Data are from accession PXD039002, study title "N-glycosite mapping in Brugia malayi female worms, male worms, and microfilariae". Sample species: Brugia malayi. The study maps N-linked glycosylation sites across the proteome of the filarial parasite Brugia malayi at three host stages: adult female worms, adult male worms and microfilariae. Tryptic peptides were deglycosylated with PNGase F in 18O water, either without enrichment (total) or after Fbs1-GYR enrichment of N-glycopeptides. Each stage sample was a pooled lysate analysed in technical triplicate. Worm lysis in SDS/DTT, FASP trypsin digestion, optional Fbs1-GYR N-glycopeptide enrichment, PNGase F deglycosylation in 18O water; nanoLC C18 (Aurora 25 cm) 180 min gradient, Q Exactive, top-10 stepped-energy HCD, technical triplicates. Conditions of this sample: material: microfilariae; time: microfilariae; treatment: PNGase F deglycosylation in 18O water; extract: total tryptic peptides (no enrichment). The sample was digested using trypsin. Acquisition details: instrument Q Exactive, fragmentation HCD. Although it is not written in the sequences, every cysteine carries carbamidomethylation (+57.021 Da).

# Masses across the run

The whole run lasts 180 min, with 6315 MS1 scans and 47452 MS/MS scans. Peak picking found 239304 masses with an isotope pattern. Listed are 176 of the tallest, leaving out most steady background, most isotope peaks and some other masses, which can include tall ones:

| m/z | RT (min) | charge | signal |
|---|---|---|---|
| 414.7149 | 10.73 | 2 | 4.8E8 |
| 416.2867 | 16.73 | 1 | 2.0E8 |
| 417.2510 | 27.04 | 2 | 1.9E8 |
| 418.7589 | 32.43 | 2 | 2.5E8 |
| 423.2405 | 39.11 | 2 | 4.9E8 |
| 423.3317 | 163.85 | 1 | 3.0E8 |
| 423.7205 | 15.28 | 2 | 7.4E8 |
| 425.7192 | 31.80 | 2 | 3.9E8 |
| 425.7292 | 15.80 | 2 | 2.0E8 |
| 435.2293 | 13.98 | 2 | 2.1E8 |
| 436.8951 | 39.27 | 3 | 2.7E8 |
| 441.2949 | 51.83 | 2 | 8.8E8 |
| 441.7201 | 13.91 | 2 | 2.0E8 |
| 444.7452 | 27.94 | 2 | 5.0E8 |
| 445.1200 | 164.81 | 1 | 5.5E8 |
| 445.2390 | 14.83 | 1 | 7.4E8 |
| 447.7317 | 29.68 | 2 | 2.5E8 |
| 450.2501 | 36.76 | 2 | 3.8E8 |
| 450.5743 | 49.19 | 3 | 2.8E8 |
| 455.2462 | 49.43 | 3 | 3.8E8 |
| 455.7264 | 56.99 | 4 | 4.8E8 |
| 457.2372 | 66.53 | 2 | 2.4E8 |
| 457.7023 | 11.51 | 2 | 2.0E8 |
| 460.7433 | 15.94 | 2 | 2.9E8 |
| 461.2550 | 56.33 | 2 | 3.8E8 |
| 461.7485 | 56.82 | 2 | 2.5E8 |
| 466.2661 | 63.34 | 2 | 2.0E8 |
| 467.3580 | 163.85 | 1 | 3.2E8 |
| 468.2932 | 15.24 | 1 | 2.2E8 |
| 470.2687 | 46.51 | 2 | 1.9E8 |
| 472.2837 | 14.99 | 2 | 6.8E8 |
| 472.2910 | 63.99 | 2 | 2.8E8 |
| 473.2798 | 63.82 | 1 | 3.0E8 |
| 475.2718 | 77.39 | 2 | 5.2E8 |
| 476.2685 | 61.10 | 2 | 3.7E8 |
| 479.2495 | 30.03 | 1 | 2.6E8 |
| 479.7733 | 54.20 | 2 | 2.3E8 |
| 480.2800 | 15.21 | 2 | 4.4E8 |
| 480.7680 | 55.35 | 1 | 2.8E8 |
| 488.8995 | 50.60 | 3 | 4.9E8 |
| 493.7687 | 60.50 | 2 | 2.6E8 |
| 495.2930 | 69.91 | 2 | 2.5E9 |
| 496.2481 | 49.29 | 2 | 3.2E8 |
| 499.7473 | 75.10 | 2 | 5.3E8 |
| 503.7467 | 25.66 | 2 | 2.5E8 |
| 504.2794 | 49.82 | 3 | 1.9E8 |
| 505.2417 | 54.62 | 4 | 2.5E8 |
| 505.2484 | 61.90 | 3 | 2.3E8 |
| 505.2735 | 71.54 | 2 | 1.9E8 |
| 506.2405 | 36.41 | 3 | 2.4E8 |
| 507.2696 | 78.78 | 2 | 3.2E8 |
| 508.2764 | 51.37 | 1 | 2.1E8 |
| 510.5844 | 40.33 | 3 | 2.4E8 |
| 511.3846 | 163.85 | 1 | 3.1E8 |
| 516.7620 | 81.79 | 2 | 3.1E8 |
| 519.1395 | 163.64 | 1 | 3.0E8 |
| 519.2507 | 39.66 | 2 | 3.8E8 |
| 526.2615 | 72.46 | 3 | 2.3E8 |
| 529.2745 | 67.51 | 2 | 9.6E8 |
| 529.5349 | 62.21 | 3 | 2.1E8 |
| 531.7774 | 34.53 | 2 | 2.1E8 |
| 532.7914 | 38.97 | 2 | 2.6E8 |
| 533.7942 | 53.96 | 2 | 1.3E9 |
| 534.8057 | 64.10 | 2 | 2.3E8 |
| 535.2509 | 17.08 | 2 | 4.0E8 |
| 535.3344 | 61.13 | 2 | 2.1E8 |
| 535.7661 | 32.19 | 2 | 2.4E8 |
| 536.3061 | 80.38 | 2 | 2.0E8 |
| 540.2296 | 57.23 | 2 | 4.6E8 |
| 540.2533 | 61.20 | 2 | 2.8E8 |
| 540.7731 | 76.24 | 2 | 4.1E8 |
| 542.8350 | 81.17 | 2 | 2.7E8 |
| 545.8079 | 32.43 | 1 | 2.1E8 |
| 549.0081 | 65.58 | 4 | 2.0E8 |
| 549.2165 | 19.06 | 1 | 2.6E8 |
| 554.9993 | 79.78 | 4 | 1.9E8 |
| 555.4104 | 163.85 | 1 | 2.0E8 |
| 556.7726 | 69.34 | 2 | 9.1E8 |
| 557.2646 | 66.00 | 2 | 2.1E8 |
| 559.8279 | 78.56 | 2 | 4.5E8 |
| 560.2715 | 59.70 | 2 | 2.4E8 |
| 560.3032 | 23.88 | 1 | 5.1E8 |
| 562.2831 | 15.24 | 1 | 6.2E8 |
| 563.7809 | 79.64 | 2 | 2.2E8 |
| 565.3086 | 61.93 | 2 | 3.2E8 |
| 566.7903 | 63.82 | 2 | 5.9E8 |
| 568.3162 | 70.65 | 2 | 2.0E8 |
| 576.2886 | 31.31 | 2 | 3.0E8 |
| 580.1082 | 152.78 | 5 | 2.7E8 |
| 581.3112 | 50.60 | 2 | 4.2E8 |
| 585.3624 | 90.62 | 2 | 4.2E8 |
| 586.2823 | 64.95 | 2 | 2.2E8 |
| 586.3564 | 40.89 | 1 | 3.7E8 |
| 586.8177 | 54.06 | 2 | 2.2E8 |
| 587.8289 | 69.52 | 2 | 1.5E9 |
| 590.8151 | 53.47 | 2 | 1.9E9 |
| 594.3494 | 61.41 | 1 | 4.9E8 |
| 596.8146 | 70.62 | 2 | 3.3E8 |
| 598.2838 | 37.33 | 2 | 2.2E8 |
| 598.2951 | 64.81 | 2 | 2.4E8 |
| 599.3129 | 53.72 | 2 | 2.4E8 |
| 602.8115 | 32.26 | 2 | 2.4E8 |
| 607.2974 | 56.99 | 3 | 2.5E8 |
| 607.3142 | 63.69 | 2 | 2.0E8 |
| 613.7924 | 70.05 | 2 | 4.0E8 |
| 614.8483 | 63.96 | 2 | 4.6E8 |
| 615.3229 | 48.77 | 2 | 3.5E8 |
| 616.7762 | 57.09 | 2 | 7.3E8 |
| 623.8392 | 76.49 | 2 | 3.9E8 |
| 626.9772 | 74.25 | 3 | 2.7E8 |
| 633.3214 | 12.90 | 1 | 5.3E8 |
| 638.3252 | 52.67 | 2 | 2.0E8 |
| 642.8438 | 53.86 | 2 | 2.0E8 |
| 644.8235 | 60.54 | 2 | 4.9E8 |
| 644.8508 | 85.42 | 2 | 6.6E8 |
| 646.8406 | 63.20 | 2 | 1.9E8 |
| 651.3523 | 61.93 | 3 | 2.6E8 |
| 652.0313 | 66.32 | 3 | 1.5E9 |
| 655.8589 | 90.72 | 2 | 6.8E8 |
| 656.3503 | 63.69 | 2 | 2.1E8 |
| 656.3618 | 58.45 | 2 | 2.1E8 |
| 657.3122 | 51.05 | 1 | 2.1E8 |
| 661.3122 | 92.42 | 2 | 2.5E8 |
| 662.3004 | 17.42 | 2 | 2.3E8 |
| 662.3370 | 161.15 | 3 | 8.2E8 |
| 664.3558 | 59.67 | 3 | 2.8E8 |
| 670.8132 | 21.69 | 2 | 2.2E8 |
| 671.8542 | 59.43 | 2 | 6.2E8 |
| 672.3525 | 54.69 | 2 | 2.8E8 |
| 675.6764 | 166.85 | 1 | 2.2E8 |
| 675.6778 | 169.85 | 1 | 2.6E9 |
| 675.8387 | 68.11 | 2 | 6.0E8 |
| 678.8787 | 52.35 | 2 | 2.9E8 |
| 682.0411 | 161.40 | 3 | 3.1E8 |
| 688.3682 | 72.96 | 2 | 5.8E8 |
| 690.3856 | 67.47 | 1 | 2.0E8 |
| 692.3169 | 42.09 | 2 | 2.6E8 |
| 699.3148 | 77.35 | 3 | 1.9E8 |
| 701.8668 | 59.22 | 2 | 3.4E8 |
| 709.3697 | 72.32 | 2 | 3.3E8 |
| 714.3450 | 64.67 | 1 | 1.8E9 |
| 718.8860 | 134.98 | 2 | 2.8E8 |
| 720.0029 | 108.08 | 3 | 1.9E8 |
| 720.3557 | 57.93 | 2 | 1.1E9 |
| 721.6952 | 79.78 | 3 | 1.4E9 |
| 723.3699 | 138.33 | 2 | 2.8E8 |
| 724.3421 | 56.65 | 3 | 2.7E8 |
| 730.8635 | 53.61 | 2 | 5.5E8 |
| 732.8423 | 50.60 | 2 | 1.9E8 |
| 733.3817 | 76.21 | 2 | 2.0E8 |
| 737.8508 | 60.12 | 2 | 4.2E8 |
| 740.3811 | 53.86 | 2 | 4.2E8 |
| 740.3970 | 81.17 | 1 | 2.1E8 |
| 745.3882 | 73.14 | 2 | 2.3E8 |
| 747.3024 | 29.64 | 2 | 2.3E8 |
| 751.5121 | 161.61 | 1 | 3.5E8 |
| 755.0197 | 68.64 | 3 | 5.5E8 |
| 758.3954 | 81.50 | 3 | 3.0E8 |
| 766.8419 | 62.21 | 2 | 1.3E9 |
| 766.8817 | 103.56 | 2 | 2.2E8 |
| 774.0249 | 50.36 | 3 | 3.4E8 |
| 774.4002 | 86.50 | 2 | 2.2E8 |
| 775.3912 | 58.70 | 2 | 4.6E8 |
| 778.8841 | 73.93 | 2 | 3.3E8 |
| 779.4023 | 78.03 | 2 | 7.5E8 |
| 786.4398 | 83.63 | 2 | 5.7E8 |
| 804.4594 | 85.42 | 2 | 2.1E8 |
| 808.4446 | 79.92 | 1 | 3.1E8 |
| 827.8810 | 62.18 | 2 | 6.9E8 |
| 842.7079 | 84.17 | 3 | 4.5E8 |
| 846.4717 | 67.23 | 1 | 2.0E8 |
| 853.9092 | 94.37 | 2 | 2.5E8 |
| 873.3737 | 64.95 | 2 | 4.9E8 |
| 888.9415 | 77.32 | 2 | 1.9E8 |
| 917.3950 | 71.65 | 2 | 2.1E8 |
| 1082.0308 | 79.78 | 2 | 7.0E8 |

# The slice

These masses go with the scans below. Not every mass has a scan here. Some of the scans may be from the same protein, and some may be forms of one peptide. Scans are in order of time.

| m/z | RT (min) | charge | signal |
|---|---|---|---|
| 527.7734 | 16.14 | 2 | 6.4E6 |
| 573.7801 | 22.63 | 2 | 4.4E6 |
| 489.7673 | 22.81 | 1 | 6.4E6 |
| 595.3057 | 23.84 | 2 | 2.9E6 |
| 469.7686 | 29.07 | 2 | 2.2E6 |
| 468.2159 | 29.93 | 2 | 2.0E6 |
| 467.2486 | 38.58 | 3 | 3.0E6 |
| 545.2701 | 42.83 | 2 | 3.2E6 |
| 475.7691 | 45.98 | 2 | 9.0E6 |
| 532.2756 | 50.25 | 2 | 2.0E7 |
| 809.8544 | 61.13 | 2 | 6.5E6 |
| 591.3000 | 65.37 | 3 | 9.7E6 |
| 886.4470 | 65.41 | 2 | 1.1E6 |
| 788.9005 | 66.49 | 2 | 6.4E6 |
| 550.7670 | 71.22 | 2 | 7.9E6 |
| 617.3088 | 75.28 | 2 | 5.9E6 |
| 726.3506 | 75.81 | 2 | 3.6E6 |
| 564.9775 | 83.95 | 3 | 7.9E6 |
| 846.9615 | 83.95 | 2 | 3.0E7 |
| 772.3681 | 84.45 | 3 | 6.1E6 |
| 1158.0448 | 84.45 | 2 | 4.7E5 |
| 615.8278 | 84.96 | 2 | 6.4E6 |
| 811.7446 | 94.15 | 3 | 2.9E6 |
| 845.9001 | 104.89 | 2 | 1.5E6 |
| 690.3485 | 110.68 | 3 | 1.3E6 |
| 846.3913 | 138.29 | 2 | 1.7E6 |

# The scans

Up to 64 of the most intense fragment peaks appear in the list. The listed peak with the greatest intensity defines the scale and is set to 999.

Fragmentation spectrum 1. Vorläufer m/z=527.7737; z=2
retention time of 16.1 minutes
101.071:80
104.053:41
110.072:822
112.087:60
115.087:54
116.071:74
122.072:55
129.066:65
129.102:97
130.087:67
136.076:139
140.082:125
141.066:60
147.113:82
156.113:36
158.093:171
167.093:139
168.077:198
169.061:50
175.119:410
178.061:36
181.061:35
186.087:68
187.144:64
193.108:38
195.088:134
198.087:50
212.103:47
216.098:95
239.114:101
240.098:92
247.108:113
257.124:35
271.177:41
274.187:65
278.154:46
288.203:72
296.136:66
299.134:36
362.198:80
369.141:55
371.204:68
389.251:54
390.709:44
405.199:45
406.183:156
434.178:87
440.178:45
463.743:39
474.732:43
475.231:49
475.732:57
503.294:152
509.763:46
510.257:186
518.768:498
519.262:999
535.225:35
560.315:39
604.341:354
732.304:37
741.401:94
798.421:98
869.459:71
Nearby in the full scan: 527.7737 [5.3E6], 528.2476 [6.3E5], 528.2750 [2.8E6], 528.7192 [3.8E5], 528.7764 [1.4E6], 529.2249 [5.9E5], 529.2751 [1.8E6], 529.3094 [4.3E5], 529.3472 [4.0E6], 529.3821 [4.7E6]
Annotation:
101.071  a1
110.072  imm. H
112.087  imm. R-NH3
129.066  int(GA)
158.093  a2
167.093  int(GH-CO)
168.077  b2-H2O
169.061  b2-NH3
175.119  y1
186.087  b2
195.088  int(GH)
198.087  int(TN-H2O)
216.098  int(TN)
239.114  b3-H2O
240.098  b3-NH3
257.124  b3
271.177  y2-NH3
288.203  y2
296.136  b4-H2O
362.198  y6-H2O(2+)
371.204  y6(2+)
389.251  y3
390.709  y7-H2O(2+)
434.178  b5-NH3
463.743  y9(2+)
503.294  y4
518.768  prec-H2O(2+)
519.262  prec-NH3(2+)
535.225  b6-NH3
604.341  y5
741.401  y6
798.421  y7
869.459  y8
Candidate sequences: {"QGAGHTNTLR": 0.99}
From: Pyruvate kinase (Bma-pyk-1, A0A0K0JAY7)

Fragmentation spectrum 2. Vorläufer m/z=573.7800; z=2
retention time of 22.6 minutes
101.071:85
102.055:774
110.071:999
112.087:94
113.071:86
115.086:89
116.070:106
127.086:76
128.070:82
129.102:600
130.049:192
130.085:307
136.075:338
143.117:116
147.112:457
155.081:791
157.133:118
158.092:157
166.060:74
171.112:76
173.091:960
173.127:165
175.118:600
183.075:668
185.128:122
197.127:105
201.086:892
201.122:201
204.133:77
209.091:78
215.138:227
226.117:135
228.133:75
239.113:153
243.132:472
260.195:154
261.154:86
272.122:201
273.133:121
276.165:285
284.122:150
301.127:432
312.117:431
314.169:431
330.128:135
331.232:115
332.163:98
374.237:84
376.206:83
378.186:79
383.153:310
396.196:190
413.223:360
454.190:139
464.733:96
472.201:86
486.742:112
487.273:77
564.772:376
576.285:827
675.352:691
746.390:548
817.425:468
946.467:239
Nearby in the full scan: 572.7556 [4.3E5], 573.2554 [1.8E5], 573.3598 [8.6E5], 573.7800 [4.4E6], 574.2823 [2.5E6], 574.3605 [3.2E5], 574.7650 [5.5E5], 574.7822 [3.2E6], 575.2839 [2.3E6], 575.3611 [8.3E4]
Annotation:
102.055  a1
110.071  imm. H
112.087  imm. R-NH3
136.075  imm. Y
143.117  int(AV-CO)
158.092  y1-NH3
171.112  int(AV)
173.091  a2
175.118  y1
183.075  b2-H2O
201.086  b2
239.113  int(HT)
272.122  int(AEA)
273.133  int(YH-CO)
276.165  y2
301.127  int(YH)
312.117  b3-H2O
330.128  b3
383.153  b4-H2O
396.196  y3-NH3
413.223  y3
454.190  b5-H2O
464.733  y8-H2O(2+)
472.201  b5
564.772  prec-H2O(2+)
576.285  y4
675.352  y5
746.390  y6
817.425  y7
946.467  y8
Candidate sequences: {"EAEAAVYHTR": 0.99}
From: Pyruvate kinase (Bma-pyk-1, A0A0K0JAY7)

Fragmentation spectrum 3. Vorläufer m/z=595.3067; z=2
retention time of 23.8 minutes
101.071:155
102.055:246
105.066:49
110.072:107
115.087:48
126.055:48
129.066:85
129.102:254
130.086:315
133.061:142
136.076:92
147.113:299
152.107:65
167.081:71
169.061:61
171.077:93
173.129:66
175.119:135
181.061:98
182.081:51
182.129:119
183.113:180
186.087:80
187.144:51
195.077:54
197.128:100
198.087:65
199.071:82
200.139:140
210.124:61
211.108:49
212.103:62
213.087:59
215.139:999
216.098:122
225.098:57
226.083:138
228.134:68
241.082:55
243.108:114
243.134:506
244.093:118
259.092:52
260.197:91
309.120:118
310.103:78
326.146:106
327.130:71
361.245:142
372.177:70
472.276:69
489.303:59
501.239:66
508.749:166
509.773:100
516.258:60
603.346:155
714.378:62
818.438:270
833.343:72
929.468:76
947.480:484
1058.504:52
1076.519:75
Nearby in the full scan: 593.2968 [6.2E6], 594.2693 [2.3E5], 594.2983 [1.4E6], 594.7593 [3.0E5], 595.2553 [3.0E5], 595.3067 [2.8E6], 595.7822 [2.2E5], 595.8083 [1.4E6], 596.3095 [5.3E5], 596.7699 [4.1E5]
Annotation:
101.071  imm. Q
102.055  imm. E
129.102  y1-H2O
130.086  y1-NH3
147.113  y1
198.087  int(SQ-H2O)
215.139  a2
216.098  int(SQ)
241.082  int(EE-H2O)
243.108  int(QN)
243.134  b2
259.092  int(EE)
260.197  y2
361.245  y3
372.177  b3
472.276  y4-NH3
489.303  y4
603.346  y5
714.378  y6-NH3
818.438  y7
929.468  y8-H2O
947.480  y8
1058.504  y9-H2O
1076.519  y9
Candidate sequences: {"LEESQNQTIK": 0.99}
From: Pre-mRNA-processing factor 6 (Bma-prp-6, A0A1P6BLA7)

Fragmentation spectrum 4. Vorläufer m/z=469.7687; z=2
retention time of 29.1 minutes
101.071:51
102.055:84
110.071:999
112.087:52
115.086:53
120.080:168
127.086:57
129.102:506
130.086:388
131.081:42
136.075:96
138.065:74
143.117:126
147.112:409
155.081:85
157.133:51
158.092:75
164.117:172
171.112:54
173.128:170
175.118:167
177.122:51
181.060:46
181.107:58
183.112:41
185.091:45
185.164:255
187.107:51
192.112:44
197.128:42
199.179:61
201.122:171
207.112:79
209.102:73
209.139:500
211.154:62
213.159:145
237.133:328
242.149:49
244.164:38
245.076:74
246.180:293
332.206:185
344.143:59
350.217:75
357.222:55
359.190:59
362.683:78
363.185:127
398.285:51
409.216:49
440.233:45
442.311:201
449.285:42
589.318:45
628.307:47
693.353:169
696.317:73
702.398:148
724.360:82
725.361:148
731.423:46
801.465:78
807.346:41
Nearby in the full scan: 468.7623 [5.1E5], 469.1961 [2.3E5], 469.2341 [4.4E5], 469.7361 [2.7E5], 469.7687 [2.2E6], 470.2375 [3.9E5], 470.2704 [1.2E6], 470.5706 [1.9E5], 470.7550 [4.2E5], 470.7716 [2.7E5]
Annotation:
102.055  imm. E
110.071  imm. H
129.102  y1-H2O
130.086  y1-NH3
147.112  y1
185.164  int(VI-CO)
209.139  a2
213.159  int(VI)
237.133  b2
245.076  int(ED)
246.180  y2
332.206  b3-H2O
344.143  int(VED)
350.217  b3
449.285  b4
589.318  y5
693.353  b6
702.398  y6
801.465  y7
Candidate sequences: {"HVIVEDVK": 0.99}
From: BMA-NPP-16 (bma-npp-16, A0A0K0JQ02)

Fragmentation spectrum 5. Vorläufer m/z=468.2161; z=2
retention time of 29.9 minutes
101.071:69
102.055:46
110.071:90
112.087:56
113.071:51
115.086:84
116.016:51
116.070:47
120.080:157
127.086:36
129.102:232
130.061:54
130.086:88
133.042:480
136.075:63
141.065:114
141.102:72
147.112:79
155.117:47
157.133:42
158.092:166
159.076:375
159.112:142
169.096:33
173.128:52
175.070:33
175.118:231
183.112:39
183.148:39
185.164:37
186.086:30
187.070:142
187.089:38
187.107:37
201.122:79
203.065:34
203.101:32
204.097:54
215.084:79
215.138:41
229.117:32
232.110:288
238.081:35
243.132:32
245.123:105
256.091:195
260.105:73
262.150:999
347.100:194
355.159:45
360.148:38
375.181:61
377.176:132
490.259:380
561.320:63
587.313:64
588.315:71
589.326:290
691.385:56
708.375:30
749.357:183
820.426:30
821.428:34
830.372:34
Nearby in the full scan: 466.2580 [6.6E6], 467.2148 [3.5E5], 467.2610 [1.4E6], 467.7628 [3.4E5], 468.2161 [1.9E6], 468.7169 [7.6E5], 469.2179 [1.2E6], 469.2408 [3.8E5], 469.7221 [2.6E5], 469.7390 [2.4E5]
Annotation:
112.087  imm. R-NH3
133.042  imm. C(cam)
158.092  y1-NH3
159.076  a2
175.070  int(DS-CO)
175.118  y1
187.070  b2
201.122  int(LD-CO)
203.065  int(DS)
229.117  int(LD)
232.110  int(CV-CO)
245.123  y2-NH3
260.105  int(CV)
262.150  y2
347.100  b3
360.148  y3-NH3
375.181  y6(2+)
377.176  y3
490.259  y4
589.326  y5
749.357  y6
Candidate sequences: {"DACVLDSR": 0.99}
From: Transmembrane 9 superfamily member (Bma-tag-123, A0A0K0J988)

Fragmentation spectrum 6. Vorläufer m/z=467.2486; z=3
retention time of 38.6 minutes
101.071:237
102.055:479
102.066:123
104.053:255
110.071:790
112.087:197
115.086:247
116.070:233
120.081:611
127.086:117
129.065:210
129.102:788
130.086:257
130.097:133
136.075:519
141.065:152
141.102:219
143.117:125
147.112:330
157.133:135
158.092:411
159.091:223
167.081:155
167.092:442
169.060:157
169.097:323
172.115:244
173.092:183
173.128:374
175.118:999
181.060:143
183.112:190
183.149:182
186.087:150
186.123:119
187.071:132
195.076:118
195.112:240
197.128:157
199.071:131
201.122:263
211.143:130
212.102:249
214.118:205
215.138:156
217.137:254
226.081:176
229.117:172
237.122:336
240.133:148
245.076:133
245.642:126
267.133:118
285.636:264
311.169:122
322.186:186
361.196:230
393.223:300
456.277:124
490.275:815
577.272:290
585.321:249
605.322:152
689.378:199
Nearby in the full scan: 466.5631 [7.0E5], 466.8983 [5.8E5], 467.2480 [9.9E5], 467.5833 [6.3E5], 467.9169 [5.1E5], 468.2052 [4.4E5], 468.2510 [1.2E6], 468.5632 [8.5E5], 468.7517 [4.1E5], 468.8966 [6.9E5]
Annotation:
102.055  imm. E
112.087  imm. R-NH3
120.081  imm. F
158.092  y1-NH3
175.118  y1
211.143  b2-NH3
245.642  y4(2+)
322.186  y2
393.223  y3
456.277  b4
490.275  y4
585.321  b5
Candidate sequences: {"KVEVEPNNPAFR": 0.99}
From: Bm9546 (Bm9546, A0A7I4KSH1)

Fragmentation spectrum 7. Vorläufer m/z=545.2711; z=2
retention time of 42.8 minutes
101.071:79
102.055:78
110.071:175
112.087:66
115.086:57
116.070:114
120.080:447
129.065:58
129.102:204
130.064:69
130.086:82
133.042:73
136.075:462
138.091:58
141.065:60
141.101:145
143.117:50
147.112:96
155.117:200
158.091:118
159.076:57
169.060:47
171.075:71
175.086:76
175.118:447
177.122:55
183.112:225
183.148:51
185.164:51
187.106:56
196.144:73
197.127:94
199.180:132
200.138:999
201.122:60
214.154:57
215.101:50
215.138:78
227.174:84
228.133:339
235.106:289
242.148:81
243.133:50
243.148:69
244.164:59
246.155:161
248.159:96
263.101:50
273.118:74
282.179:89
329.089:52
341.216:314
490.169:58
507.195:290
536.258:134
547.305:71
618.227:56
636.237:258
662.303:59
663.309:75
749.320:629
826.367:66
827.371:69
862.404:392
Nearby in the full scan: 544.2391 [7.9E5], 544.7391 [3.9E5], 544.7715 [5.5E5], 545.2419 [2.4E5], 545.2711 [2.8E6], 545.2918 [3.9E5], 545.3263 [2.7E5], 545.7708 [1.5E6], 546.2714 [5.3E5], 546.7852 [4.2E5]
Annotation:
102.055  imm. E
112.087  imm. R-NH3
133.042  imm. C(cam)
158.091  y1-NH3
175.118  y1
199.180  int(LI-CO)
200.138  a2
215.138  int(IE-CO)
227.174  int(LI)
228.133  b2
243.133  int(IE)
273.118  y2-NH3
341.216  b3
490.169  y4-NH3
507.195  y4
536.258  prec-H2O(2+)
618.227  y5-H2O
636.237  y5
749.320  y6
862.404  y7
Candidate sequences: {"NLIIEGCDR": 0.95}
From: Pre-mRNA-processing factor 6 (Bma-prp-6, A0A1P6BLA7)

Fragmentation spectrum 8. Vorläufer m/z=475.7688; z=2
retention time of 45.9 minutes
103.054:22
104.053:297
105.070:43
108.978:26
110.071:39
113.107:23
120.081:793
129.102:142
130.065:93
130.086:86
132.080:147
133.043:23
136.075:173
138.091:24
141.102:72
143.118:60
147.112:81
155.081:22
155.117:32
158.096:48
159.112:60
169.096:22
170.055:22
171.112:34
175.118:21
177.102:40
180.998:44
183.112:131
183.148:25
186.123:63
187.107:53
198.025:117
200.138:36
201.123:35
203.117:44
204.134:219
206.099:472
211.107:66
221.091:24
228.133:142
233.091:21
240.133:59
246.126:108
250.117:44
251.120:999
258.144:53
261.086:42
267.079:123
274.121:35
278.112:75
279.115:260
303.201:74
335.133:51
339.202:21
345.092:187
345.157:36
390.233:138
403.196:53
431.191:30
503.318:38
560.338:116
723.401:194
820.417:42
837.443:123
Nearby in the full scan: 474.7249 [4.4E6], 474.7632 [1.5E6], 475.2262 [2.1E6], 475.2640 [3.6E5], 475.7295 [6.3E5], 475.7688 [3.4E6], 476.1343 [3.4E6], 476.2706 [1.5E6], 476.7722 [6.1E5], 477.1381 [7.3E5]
Annotation:
129.102  y1-H2O
130.086  y1-NH3
136.075  imm. Y
147.112  y1
186.123  y2-H2O
187.107  y2-NH3
200.138  a2
204.134  y2
211.107  b2-NH3
228.133  b2
240.133  int(GIS-H2O)
258.144  int(GIS)
303.201  y3
335.133  int(NYG)
390.233  y4
431.191  b4-NH3
503.318  y5
560.338  y6
723.401  y7
820.417  y8-NH3
837.443  y8
Candidate sequences: {"INYGISVGK": 0.99}
From: Pyruvate kinase (Bma-pyk-1, A0A0K0JAY7)

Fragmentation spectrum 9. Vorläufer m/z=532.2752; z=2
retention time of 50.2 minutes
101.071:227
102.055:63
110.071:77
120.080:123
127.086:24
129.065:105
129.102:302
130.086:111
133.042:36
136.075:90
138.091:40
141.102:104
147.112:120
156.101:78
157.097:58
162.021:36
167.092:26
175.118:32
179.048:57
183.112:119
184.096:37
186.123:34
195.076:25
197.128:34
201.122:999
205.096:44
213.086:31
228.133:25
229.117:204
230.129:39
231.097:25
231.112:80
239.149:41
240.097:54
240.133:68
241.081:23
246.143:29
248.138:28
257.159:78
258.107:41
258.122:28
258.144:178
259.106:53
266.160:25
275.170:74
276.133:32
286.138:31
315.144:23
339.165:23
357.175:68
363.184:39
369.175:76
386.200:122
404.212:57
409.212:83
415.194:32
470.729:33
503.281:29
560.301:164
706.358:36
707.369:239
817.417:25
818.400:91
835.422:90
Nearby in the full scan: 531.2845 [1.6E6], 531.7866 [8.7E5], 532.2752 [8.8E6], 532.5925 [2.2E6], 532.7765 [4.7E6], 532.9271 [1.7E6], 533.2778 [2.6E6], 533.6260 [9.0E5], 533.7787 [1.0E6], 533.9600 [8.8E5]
Annotation:
101.071  imm. Q
102.055  imm. E
120.080  imm. F
129.102  y1-H2O
130.086  y1-NH3
147.112  y1
157.097  int(GV)
201.122  a2
205.096  int(FG)
229.117  b2
240.097  int(EQ-H2O)
248.138  int(QF-CO)
257.159  y2-H2O
258.107  int(EQ)
258.144  y2-NH3
275.170  y2
276.133  int(QF)
286.138  int(GVE)
339.165  b3-H2O
357.175  b3
386.200  y3-H2O
404.212  y3
409.212  y7-H2O(2+)
503.281  y4
560.301  y5
707.369  y6
817.417  y7-H2O
818.400  y7-NH3
835.422  y7
Candidate sequences: {"DLQFGVEQK": 0.99}
From: Pyruvate kinase (Bma-pyk-1, A0A0K0JAY7)

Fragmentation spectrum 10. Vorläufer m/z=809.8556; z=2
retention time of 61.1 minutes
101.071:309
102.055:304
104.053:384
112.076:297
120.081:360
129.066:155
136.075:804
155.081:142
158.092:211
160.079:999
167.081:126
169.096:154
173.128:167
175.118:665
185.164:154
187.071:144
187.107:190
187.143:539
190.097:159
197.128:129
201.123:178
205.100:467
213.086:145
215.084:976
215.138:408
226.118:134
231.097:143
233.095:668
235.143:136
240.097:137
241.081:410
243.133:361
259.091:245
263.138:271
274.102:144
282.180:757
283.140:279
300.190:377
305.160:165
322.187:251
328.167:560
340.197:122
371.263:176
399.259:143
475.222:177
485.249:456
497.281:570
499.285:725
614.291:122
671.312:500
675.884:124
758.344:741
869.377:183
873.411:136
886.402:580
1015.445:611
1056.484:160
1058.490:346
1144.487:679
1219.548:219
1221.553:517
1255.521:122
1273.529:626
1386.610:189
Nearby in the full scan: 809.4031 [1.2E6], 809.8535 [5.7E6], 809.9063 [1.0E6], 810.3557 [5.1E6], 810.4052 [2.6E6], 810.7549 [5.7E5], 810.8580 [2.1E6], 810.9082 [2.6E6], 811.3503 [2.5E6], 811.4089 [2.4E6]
Annotation:
101.071  imm. Q
102.055  imm. E
104.053  imm. M
120.081  imm. F
136.075  imm. Y
158.092  y1-NH3
175.118  y1
187.071  int(GE)
187.143  int(TI-CO)
197.128  int(TI-H2O)
205.100  a2
215.084  b2-H2O
215.138  int(TI)
231.097  int(EE-CO)
233.095  b2
241.081  int(EE-H2O)
243.133  int(IE)
259.091  int(EE)
274.102  int(SGE)
305.160  y2-NH3
322.187  y2
328.167  b3-H2O
475.222  b4
485.249  y3
614.291  y4
671.312  y5
758.344  y6
869.377  y7-NH3
886.402  y7
1015.445  y8
1144.487  y9
1255.521  y10-H2O
1273.529  y10
1386.610  y11
Candidate sequences: {"MTIEEEQSGEYFR": 0.99}
From: Pyruvate kinase (Bma-pyk-1, A0A0K0JAY7)

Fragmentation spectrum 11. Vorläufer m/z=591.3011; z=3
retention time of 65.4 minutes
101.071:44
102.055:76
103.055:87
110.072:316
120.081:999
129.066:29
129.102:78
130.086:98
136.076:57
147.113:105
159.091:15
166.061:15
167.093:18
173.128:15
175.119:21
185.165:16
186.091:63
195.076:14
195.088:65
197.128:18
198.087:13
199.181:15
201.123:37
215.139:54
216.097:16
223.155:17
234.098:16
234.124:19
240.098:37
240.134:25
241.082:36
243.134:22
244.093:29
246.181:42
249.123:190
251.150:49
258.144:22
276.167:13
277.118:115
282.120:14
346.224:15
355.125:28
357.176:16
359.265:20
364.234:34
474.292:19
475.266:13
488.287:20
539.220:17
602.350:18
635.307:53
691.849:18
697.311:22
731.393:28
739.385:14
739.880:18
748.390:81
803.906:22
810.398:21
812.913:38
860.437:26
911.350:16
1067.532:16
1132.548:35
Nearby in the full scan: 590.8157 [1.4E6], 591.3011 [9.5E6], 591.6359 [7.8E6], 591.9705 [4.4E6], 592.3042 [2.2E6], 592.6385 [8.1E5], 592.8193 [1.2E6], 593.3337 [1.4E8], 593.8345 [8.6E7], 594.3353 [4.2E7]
Annotation:
101.071  imm. Q
102.055  imm. E
110.072  imm. H
120.081  imm. F
129.102  y1-H2O
130.086  y1-NH3
147.113  y1
167.093  int(HG-CO)
195.088  int(HG)
198.087  int(SQ-H2O)
215.139  int(EL-CO)
216.097  int(SQ)
223.155  int(LH-CO)
243.134  int(EL)
244.093  int(QD)
246.181  y2
249.123  a2
251.150  int(LH)
277.118  b2
282.120  int(HGS)
357.176  int(QDL)
359.265  y3
364.234  int(LLH)
474.292  y4
602.350  y5
635.307  y11(2+)
691.849  y12(2+)
731.393  y6
739.385  y13-H2O(2+)
739.880  y13-NH3(2+)
748.390  y13(2+)
803.906  y14-H2O(2+)
812.913  y14(2+)
860.437  y7
1132.548  y10
Candidate sequences: {"FELLHGSQEEQDLVK": 0.99}
From: Pre-mRNA-processing factor 6 (Bma-prp-6, A0A1P6BLA7)

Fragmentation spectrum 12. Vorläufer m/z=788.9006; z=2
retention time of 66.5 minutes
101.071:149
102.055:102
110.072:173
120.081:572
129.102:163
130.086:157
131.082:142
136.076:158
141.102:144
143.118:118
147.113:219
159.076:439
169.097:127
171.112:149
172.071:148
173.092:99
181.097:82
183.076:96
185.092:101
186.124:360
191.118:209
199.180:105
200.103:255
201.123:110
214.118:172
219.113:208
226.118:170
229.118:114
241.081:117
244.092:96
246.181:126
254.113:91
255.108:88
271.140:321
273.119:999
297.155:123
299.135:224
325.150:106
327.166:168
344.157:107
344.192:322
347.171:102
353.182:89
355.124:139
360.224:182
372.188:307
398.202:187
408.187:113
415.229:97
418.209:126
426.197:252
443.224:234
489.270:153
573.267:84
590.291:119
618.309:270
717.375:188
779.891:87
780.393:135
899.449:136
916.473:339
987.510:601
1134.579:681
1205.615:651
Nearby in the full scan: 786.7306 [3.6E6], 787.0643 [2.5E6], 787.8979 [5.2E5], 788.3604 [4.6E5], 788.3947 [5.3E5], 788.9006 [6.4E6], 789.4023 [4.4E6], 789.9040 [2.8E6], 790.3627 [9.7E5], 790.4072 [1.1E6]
Annotation:
101.071  imm. Q
102.055  imm. E
120.081  imm. F
129.102  y1-H2O
130.086  y1-NH3
131.082  a2
143.118  int(VA-CO)
147.113  y1
159.076  b2
171.112  int(VA)
172.071  int(GN)
186.124  int(NV-CO)
191.118  int(AF-CO)
200.103  int(AQ)
201.123  int(VE-CO)
214.118  int(NV)
219.113  int(AF)
229.118  int(VE)
244.092  int(EN)
246.181  y2
255.108  b3-H2O
271.140  int(GNV)
273.119  b3
344.192  a4
347.171  int(FAQ)
360.224  y3
372.188  b4
415.229  a5
418.209  int(AFAQ)
426.197  b5-NH3
443.224  b5
489.270  y4
573.267  b6-NH3
590.291  b6
618.309  y5
717.375  y6
779.891  prec-H2O(2+)
780.393  prec-NH3(2+)
899.449  y8-NH3
916.473  y8
987.510  y9
1134.579  y10
1205.615  y11
Candidate sequences: {"TGNVAFAQAVEENVK": 0.99}
From: Lipase family protein (Bm4899, A0A4E9F141)

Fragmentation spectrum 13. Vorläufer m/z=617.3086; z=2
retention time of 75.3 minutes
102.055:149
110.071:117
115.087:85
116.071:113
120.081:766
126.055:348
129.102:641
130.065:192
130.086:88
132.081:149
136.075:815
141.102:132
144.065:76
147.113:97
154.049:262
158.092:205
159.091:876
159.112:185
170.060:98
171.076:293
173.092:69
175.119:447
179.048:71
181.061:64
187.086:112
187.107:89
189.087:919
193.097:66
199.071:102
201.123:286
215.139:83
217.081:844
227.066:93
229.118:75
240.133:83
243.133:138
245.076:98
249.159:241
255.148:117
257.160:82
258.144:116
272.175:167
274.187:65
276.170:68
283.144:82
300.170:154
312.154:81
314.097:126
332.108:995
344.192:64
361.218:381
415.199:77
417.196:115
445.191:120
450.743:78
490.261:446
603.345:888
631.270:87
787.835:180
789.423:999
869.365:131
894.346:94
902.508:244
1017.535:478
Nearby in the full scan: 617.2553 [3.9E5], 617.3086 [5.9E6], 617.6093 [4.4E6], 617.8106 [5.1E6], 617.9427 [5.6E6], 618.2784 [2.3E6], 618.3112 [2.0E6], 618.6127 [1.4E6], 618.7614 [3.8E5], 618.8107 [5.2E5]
Annotation:
102.055  imm. E
158.092  y1-NH3
159.091  imm. W
159.112  int(SV-CO)
175.119  y1
187.107  int(SV)
189.087  a2
199.071  b2-H2O
201.123  int(DL-CO)
215.139  int(LE-CO)
217.081  b2
227.066  int(ED-H2O)
229.118  int(DL)
243.133  int(LE)
245.076  int(ED)
257.160  y2-NH3
272.175  int(LW-CO)
274.187  y2
300.170  int(LW)
314.097  b3-H2O
332.108  b3
344.192  y3-NH3
361.218  y3
415.199  int(DLW)
417.196  a4
445.191  b4
490.261  y4
603.345  y5
631.270  b5
789.423  y6
902.508  y7
1017.535  y8
Candidate sequences: {"SEDLWLESVR": 0.99}
From: Pre-mRNA-processing factor 6 (Bma-prp-6, A0A1P6BLA7)

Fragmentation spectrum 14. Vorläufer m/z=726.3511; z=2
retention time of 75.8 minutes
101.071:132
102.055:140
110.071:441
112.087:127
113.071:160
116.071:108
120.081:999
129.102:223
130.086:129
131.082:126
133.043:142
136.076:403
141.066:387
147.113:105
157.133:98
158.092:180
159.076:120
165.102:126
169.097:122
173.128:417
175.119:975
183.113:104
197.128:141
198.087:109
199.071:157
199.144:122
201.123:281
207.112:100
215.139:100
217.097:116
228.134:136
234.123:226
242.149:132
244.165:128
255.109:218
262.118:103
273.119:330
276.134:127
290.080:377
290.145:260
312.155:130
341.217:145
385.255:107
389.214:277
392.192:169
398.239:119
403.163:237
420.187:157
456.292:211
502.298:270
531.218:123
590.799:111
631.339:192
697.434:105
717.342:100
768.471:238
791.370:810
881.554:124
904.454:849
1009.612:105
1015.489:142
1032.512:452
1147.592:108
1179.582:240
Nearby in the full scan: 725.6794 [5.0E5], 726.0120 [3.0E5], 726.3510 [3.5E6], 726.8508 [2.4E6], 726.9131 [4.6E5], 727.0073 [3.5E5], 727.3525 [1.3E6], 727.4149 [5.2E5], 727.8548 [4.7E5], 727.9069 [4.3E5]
Annotation:
101.071  imm. Q
102.055  imm. E
112.087  imm. R-NH3
120.081  imm. F
131.082  a2
133.043  imm. C(cam)
141.066  b2-H2O
158.092  y1-NH3
159.076  b2
175.119  y1
234.123  int(NF-CO)
242.149  int(QL)
255.109  b3-H2O
262.118  int(NF)
273.119  b3
276.134  int(FQ)
290.080  int(CE)
290.145  y2
389.214  y3
392.192  a4
403.163  b4-NH3
420.187  b4
502.298  y4
531.218  b5-NH3
631.339  y5
717.342  prec-H2O(2+)
791.370  y6
904.454  y7
1015.489  y8-NH3
1032.512  y8
1179.582  y9
Candidate sequences: {"GTNFQLCEIVDR": 0.99}
From: Isocitrate dehydrogenase [NADP] (Bma-idh-2, A0A0J9Y4Z7)

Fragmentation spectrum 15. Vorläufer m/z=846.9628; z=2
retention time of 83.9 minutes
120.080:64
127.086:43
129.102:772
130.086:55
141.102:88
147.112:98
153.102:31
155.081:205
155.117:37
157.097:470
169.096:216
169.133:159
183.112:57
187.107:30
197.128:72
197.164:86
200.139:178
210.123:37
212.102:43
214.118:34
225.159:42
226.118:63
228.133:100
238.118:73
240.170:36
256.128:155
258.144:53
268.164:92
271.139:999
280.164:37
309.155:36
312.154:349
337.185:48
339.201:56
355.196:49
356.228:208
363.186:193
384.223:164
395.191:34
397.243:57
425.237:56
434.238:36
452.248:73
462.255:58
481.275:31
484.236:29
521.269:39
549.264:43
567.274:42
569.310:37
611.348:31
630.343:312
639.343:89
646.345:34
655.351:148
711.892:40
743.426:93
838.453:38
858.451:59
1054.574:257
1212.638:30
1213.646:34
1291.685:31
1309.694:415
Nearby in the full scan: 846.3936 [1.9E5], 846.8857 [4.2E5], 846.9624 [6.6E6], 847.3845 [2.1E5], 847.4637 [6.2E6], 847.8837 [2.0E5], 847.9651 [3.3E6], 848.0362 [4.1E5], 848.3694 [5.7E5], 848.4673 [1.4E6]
Annotation:
127.086  int(PG-CO)
129.102  a2
130.086  y1-NH3
141.102  int(PA-CO)
147.112  y1
155.081  int(PG)
157.097  b2
169.096  int(PA)
169.133  int(PV-CO)
187.107  int(VS)
197.128  int(PV)
200.139  int(NL-CO)
214.118  int(VN)
228.133  int(NL)
238.118  int(PGT-H2O)
256.128  int(PGT)
258.144  y2-H2O
268.164  int(LPG)
271.139  b3
312.154  int(PVD)
355.196  int(GTPV)
356.228  a4
363.186  y3
384.223  b4
425.237  int(PVDL)
452.248  int(PGTPV)
462.255  y4
481.275  b5
484.236  int(PAVSE)
521.269  b6-NH3
567.274  int(PGTPVD)
569.310  y11-H2O(2+)
611.348  a7
630.343  y6
639.343  b7
646.345  y13-H2O(2+)
655.351  y13(2+)
711.892  y14(2+)
743.426  y7
858.451  y8
1054.574  y10
1212.638  y12
1213.646  b13-H2O
1291.685  y13-H2O
1309.694  y13
Candidate sequences: {"GVNLPGTPVDLPAVSEK": 0.99}
From: Pyruvate kinase (Bma-pyk-1, A0A0K0JAY7)

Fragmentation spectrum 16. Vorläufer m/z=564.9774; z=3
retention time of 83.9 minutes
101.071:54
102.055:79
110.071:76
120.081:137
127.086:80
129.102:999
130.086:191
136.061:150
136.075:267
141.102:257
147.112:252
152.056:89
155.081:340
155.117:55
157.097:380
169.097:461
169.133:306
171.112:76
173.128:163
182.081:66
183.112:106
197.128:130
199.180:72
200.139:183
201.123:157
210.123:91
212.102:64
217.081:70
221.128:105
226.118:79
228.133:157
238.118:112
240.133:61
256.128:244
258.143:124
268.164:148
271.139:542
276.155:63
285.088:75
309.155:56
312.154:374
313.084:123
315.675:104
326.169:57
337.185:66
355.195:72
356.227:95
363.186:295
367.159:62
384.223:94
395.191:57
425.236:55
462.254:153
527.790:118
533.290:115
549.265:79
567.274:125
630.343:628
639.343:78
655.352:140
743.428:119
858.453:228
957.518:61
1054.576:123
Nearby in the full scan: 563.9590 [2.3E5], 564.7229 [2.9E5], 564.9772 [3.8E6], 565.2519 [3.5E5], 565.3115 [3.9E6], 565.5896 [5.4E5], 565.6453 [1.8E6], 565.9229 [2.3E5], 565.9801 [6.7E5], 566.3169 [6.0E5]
Same neutral mass as scan 15, in a different charge state and at about the same time. Recurring here: that scan's y1, y3, y4, y6, y7, y8, y10 and y13(2+).
Annotation:
102.055  imm. E
127.086  int(PG-CO)
129.102  a2
130.086  y1-NH3
141.102  int(PA-CO)
147.112  y1
155.081  int(PG)
157.097  b2
169.097  int(PA)
169.133  int(PV-CO)
171.112  int(AV)
197.128  int(PV)
200.139  int(NL-CO)
217.081  int(SE)
228.133  int(NL)
238.118  int(PGT-H2O)
256.128  int(PGT)
258.143  y2-H2O
268.164  int(LPG)
271.139  b3
276.155  y2
312.154  int(PVD)
315.675  y6(2+)
326.169  int(DLP)
355.195  int(GTPV)
356.227  a4
363.186  y3
384.223  b4
425.236  int(PVDL)
462.254  y4
527.790  y10(2+)
533.290  y5
567.274  int(PGTPVD)
630.343  y6
639.343  b7
655.352  y13(2+)
743.428  y7
858.453  y8
957.518  y9
1054.576  y10
Candidate sequences: {"GVNLPGTPVDLPAVSEK": 0.99}
From: Pyruvate kinase (Bma-pyk-1, A0A0K0JAY7)

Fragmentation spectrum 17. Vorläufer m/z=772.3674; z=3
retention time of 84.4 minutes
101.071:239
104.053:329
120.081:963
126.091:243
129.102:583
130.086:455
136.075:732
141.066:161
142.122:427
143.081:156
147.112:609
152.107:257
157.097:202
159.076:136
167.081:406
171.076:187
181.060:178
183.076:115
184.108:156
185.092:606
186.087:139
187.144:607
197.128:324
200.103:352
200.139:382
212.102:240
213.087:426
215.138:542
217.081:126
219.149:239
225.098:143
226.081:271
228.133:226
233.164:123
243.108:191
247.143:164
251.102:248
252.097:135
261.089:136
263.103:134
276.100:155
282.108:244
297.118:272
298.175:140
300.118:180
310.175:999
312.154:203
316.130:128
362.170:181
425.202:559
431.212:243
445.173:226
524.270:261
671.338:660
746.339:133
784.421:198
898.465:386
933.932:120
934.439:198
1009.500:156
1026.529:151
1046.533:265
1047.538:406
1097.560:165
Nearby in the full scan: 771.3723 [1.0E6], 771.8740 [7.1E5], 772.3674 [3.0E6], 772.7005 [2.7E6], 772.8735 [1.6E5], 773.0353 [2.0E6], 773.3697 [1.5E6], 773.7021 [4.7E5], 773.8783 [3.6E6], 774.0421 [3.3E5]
Annotation:
101.071  imm. Q
104.053  imm. M
120.081  imm. F
129.102  y1-H2O
130.086  y1-NH3
136.075  imm. Y
141.066  int(GT-H2O)
147.112  y1
157.097  int(PS-CO)
159.076  int(GT)
167.081  int(PS-H2O)
185.092  int(PS)
186.087  int(NA)
187.144  a2
197.128  b2-H2O
200.103  int(AQ)
200.139  int(NI-CO)
213.087  int(DP)
215.138  b2
217.081  int(TD)
219.149  int(FV-CO)
228.133  int(NI)
243.108  int(QN)
247.143  int(FV)
261.089  int(ME)
282.108  int(DPS-H2O)
298.175  b3-H2O
300.118  int(DPS)
310.175  y2
316.130  int(PSM)
362.170  int(FVD)
425.202  y3
431.212  b4
445.173  int(PSME)
524.270  y4
671.338  y5
746.339  b7
784.421  y6
898.465  y7
933.932  y17-H2O(2+)
934.439  y17-H2O(2+) M+1
1009.500  y8-NH3
1026.529  y8
1097.560  y9
Candidate sequences: {"LTTDPSMENAGTAQNIFVDYK": 0.99}
From: Pyruvate kinase (Bma-pyk-1, A0A0K0JAY7)

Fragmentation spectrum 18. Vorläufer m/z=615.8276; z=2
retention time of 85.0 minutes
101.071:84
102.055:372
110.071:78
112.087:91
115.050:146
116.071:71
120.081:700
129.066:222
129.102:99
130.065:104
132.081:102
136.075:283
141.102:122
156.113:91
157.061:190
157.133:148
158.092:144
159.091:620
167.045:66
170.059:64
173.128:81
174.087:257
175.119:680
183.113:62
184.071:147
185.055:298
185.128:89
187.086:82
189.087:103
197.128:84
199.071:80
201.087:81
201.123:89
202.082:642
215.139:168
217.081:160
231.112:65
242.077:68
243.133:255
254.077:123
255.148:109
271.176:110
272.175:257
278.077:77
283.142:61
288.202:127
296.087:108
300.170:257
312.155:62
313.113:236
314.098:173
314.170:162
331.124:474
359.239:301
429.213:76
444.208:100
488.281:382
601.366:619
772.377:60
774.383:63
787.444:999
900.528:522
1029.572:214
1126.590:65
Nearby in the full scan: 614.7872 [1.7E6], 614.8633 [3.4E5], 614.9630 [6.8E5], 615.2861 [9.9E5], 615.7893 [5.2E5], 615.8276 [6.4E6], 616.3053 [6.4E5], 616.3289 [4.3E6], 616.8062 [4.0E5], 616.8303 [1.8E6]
Annotation:
102.055  imm. E
112.087  imm. R-NH3
157.133  int(AI-CO)
158.092  y1-NH3
159.091  imm. W
174.087  a2
175.119  y1
184.071  b2-H2O
185.055  b2-NH3
185.128  int(AI)
189.087  int(SE-CO)
199.071  int(SE-H2O)
201.087  int(EA)
202.082  b2
215.139  int(EL-CO)
217.081  int(SE)
243.133  int(EL)
271.176  y2-NH3
272.175  int(LW-CO)
288.202  y2
300.170  int(LW)
313.113  b3-H2O
314.098  b3-NH3
314.170  int(LEA)
331.124  b3
359.239  y3
429.213  int(ELW)
444.208  b4
488.281  y4
601.366  y5
787.444  y6
900.528  y7
1029.572  y8
Candidate sequences: {"NSELWLEAIR": 0.99}
From: Pre-mRNA-processing factor 6 (Bma-prp-6, A0A1P6BLA7)

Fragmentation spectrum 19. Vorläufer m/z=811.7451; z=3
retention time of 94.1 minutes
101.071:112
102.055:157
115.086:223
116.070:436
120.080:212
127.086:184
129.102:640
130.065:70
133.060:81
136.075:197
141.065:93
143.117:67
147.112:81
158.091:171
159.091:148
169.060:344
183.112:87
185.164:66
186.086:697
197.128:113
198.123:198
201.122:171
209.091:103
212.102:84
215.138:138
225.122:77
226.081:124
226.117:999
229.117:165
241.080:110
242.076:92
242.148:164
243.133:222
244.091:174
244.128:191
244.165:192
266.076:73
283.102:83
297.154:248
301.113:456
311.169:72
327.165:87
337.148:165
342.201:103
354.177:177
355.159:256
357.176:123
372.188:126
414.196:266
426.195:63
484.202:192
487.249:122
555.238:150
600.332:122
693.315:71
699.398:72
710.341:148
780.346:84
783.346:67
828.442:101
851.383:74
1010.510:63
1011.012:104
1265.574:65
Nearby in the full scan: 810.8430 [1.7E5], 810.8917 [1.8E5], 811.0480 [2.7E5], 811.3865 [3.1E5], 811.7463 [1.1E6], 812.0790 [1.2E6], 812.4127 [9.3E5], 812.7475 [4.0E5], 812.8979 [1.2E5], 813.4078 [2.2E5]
Annotation:
101.071  imm. Q
102.055  imm. E
116.070  y1
158.091  a2
169.060  b2-NH3
186.086  b2
244.128  y4(2+)
244.165  y2
283.102  b3-H2O
297.154  int(PQA)
301.113  b3
337.148  int(PQE-H2O)
342.201  int(VEL)
355.159  int(PQE)
357.176  int(IQD)
372.188  int(QDK)
414.196  b4
426.195  int(APQE)
484.202  int(PQEE)
487.249  y4
555.238  int(PQEEA)
600.332  y5
693.315  b7-NH3
699.398  y6
710.341  b7
828.442  y7
1010.510  y18(2+)
1011.012  y18(2+) M+1
Candidate sequences: {"NADLPQAPQEEAVELEVIQDKP": 0.90}
From: Bm9546 (Bm9546, A0A7I4KSH1)

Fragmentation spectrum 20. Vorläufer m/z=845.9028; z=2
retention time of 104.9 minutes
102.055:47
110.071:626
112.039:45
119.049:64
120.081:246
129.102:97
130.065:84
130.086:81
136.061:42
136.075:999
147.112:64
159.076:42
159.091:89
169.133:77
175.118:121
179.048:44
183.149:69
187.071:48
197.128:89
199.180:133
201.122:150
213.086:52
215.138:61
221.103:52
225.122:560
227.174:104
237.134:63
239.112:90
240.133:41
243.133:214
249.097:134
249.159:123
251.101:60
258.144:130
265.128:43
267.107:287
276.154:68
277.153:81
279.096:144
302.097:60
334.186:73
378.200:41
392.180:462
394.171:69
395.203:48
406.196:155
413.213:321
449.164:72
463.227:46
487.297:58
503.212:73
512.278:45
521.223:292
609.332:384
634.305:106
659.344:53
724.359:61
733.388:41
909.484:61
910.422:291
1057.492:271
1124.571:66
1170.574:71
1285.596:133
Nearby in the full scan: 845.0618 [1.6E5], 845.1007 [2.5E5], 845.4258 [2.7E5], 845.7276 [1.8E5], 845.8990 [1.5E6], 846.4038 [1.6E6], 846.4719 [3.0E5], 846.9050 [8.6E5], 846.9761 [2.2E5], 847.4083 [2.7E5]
Annotation:
102.055  a1
110.071  imm. H
120.081  imm. F
129.102  y1-H2O
130.086  y1-NH3
136.075  imm. Y
147.112  y1
159.076  int(GE-CO)
169.133  int(PV-CO)
187.071  int(GE)
197.128  int(PV)
213.086  int(DP)
215.138  a2
225.122  b2-H2O
237.134  int(VH)
239.112  int(HE-CO)
243.133  b2
249.097  int(HE-H2O)
249.159  int(LY-CO)
251.101  int(YD-CO)
258.144  y2-H2O
267.107  int(HE)
276.154  y2
277.153  int(LY)
279.096  int(YD)
302.097  int(GED)
334.186  int(PVH)
378.200  a3
392.180  int(LYD)
395.203  y3-H2O
406.196  b3
413.213  y3
449.164  int(FGED)
463.227  int(PVHE)
503.212  b4-H2O
512.278  y4
521.223  b4
609.332  y5
634.305  b5
724.359  y6
910.422  y8
1057.492  y9
1170.574  y10
1285.596  y11
Candidate sequences: {"[+42.0106]-SLYDIFGEDPVHEK": 0.99}
From: Splicing factor 45 (bma-rbm-17, A0A0K0JF59)

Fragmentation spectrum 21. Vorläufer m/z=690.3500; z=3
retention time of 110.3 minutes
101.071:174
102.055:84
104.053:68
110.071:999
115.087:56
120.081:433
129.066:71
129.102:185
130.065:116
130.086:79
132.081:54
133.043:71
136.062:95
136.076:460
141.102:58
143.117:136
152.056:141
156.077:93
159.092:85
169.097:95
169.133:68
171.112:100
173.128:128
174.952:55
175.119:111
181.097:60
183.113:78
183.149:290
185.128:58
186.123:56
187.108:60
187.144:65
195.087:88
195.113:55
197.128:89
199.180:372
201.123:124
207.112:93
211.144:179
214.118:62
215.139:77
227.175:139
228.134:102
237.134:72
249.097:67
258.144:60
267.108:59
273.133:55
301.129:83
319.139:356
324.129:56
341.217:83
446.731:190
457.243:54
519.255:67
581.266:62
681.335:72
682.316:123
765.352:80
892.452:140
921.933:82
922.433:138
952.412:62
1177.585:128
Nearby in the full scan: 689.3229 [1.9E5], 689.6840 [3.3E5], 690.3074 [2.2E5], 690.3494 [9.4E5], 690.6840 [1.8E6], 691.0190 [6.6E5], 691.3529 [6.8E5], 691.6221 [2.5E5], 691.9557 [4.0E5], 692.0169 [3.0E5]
Annotation: none made
Candidate sequences: none found

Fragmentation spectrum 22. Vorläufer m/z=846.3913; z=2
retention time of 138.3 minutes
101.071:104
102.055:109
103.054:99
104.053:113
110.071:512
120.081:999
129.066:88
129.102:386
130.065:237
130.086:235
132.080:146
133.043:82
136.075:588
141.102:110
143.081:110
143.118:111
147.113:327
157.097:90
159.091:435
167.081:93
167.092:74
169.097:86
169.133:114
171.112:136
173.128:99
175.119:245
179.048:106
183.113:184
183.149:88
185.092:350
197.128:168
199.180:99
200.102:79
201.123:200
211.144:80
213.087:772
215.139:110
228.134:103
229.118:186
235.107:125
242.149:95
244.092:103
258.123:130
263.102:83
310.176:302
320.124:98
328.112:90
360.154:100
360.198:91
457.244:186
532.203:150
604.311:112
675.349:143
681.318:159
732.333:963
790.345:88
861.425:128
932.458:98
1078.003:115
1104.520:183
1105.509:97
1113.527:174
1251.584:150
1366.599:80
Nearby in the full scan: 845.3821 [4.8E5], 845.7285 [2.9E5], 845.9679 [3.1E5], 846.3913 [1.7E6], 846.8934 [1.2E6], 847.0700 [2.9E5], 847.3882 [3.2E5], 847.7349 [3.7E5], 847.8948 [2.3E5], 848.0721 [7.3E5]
Annotation:
120.081  imm. F
129.102  y1-H2O
130.086  y1-NH3
136.075  imm. Y
147.113  y1
159.091  imm. W
185.092  int(DP-CO)
201.123  a2
213.087  int(DP)
229.118  b2
235.107  int(DF-CO)
244.092  int(GDA)
258.123  int(AW)
263.102  int(DF)
310.176  y2
320.124  int(DFG)
328.112  int(DPD)
360.154  int(PDF)
457.244  y3
532.203  int(PDFGD)
604.311  y4
675.349  y5
732.333  y12(2+)
861.425  y6
932.458  y7
1104.520  y9
1251.584  y10
1366.599  y11
Candidate sequences: {"IDPDFGDAWAFFYK": 0.99}
From: Pre-mRNA-processing factor 6 (Bma-prp-6, A0A1P6BLA7)

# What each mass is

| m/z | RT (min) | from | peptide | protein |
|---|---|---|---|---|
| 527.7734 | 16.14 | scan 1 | QGAGHTNTLR | Bma-pyk-1 |
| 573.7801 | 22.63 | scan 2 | EAEAAVYHTR | Bma-pyk-1 |
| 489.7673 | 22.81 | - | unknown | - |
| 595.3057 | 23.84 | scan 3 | LEESQNQTIK | Bma-prp-6 |
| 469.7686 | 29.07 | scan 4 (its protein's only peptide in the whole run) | HVIVEDVK | bma-npp-16 (rests on one peptide) |
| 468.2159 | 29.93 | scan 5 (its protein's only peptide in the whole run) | DACVLDSR | Bma-tag-123 (rests on one peptide) |
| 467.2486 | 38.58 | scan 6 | KVEVEPNNPAFR | Bm9546 (A0A7I4KSH1) |
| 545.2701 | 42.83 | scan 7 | NLIIEGCDR | Bma-prp-6 |
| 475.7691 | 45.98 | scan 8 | INYGISVGK | Bma-pyk-1 |
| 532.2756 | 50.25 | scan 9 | DLQFGVEQK | Bma-pyk-1 |
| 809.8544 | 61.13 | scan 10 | MTIEEEQSGEYFR | Bma-pyk-1 |
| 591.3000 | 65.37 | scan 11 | FELLHGSQEEQDLVK | Bma-prp-6 |
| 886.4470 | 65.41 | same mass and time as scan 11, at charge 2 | FELLHGSQEEQDLVK | Bma-prp-6 |
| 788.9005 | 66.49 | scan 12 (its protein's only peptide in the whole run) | TGNVAFAQAVEENVK | Lipase family protein (A0A4E9F141) (rests on one peptide) |
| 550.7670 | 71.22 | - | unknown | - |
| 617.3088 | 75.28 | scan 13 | SEDLWLESVR | Bma-prp-6 |
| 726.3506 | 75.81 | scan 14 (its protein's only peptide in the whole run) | GTNFQLCEIVDR | Bma-idh-2 (rests on one peptide) |
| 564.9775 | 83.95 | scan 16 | GVNLPGTPVDLPAVSEK | Bma-pyk-1 |
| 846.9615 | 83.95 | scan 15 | GVNLPGTPVDLPAVSEK | Bma-pyk-1 |
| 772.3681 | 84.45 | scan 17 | LTTDPSMENAGTAQNIFVDYK | Bma-pyk-1 |
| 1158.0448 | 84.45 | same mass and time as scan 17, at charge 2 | LTTDPSMENAGTAQNIFVDYK | Bma-pyk-1 |
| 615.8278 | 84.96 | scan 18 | NSELWLEAIR | Bma-prp-6 |
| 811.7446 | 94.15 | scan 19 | NADLPQAPQEEAVELEVIQDKP | Bm9546 (A0A7I4KSH1) |
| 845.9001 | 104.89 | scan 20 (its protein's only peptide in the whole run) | [+42.0106]-SLYDIFGEDPVHEK | bma-rbm-17 (rests on one peptide) |
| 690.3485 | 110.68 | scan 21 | unknown | - |
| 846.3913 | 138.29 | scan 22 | IDPDFGDAWAFFYK | Bma-prp-6 |

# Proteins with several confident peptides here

- Scans 1, 2, 8, 9, 10, 15, 16 and 17: 7 peptides of Pyruvate kinase (Bma-pyk-1, A0A0K0JAY7). These scans cover residues 30-42, 167-187, 233-249, 253-261, 409-418, 515-523 and 542-551 of its 556 residues.
- Scans 3, 7, 11, 13, 18 and 22: 6 peptides of Pre-mRNA-processing factor 6 (Bma-prp-6, A0A1P6BLA7). These scans cover residues 359-367, 371-380, 781-790, 805-814 and 899-927 of its 970 residues.
- Scans 6 and 19: 2 peptides of Bm9546 (Bm9546, A0A7I4KSH1). These scans cover residues 22-33 and 179-200 of its 200 residues.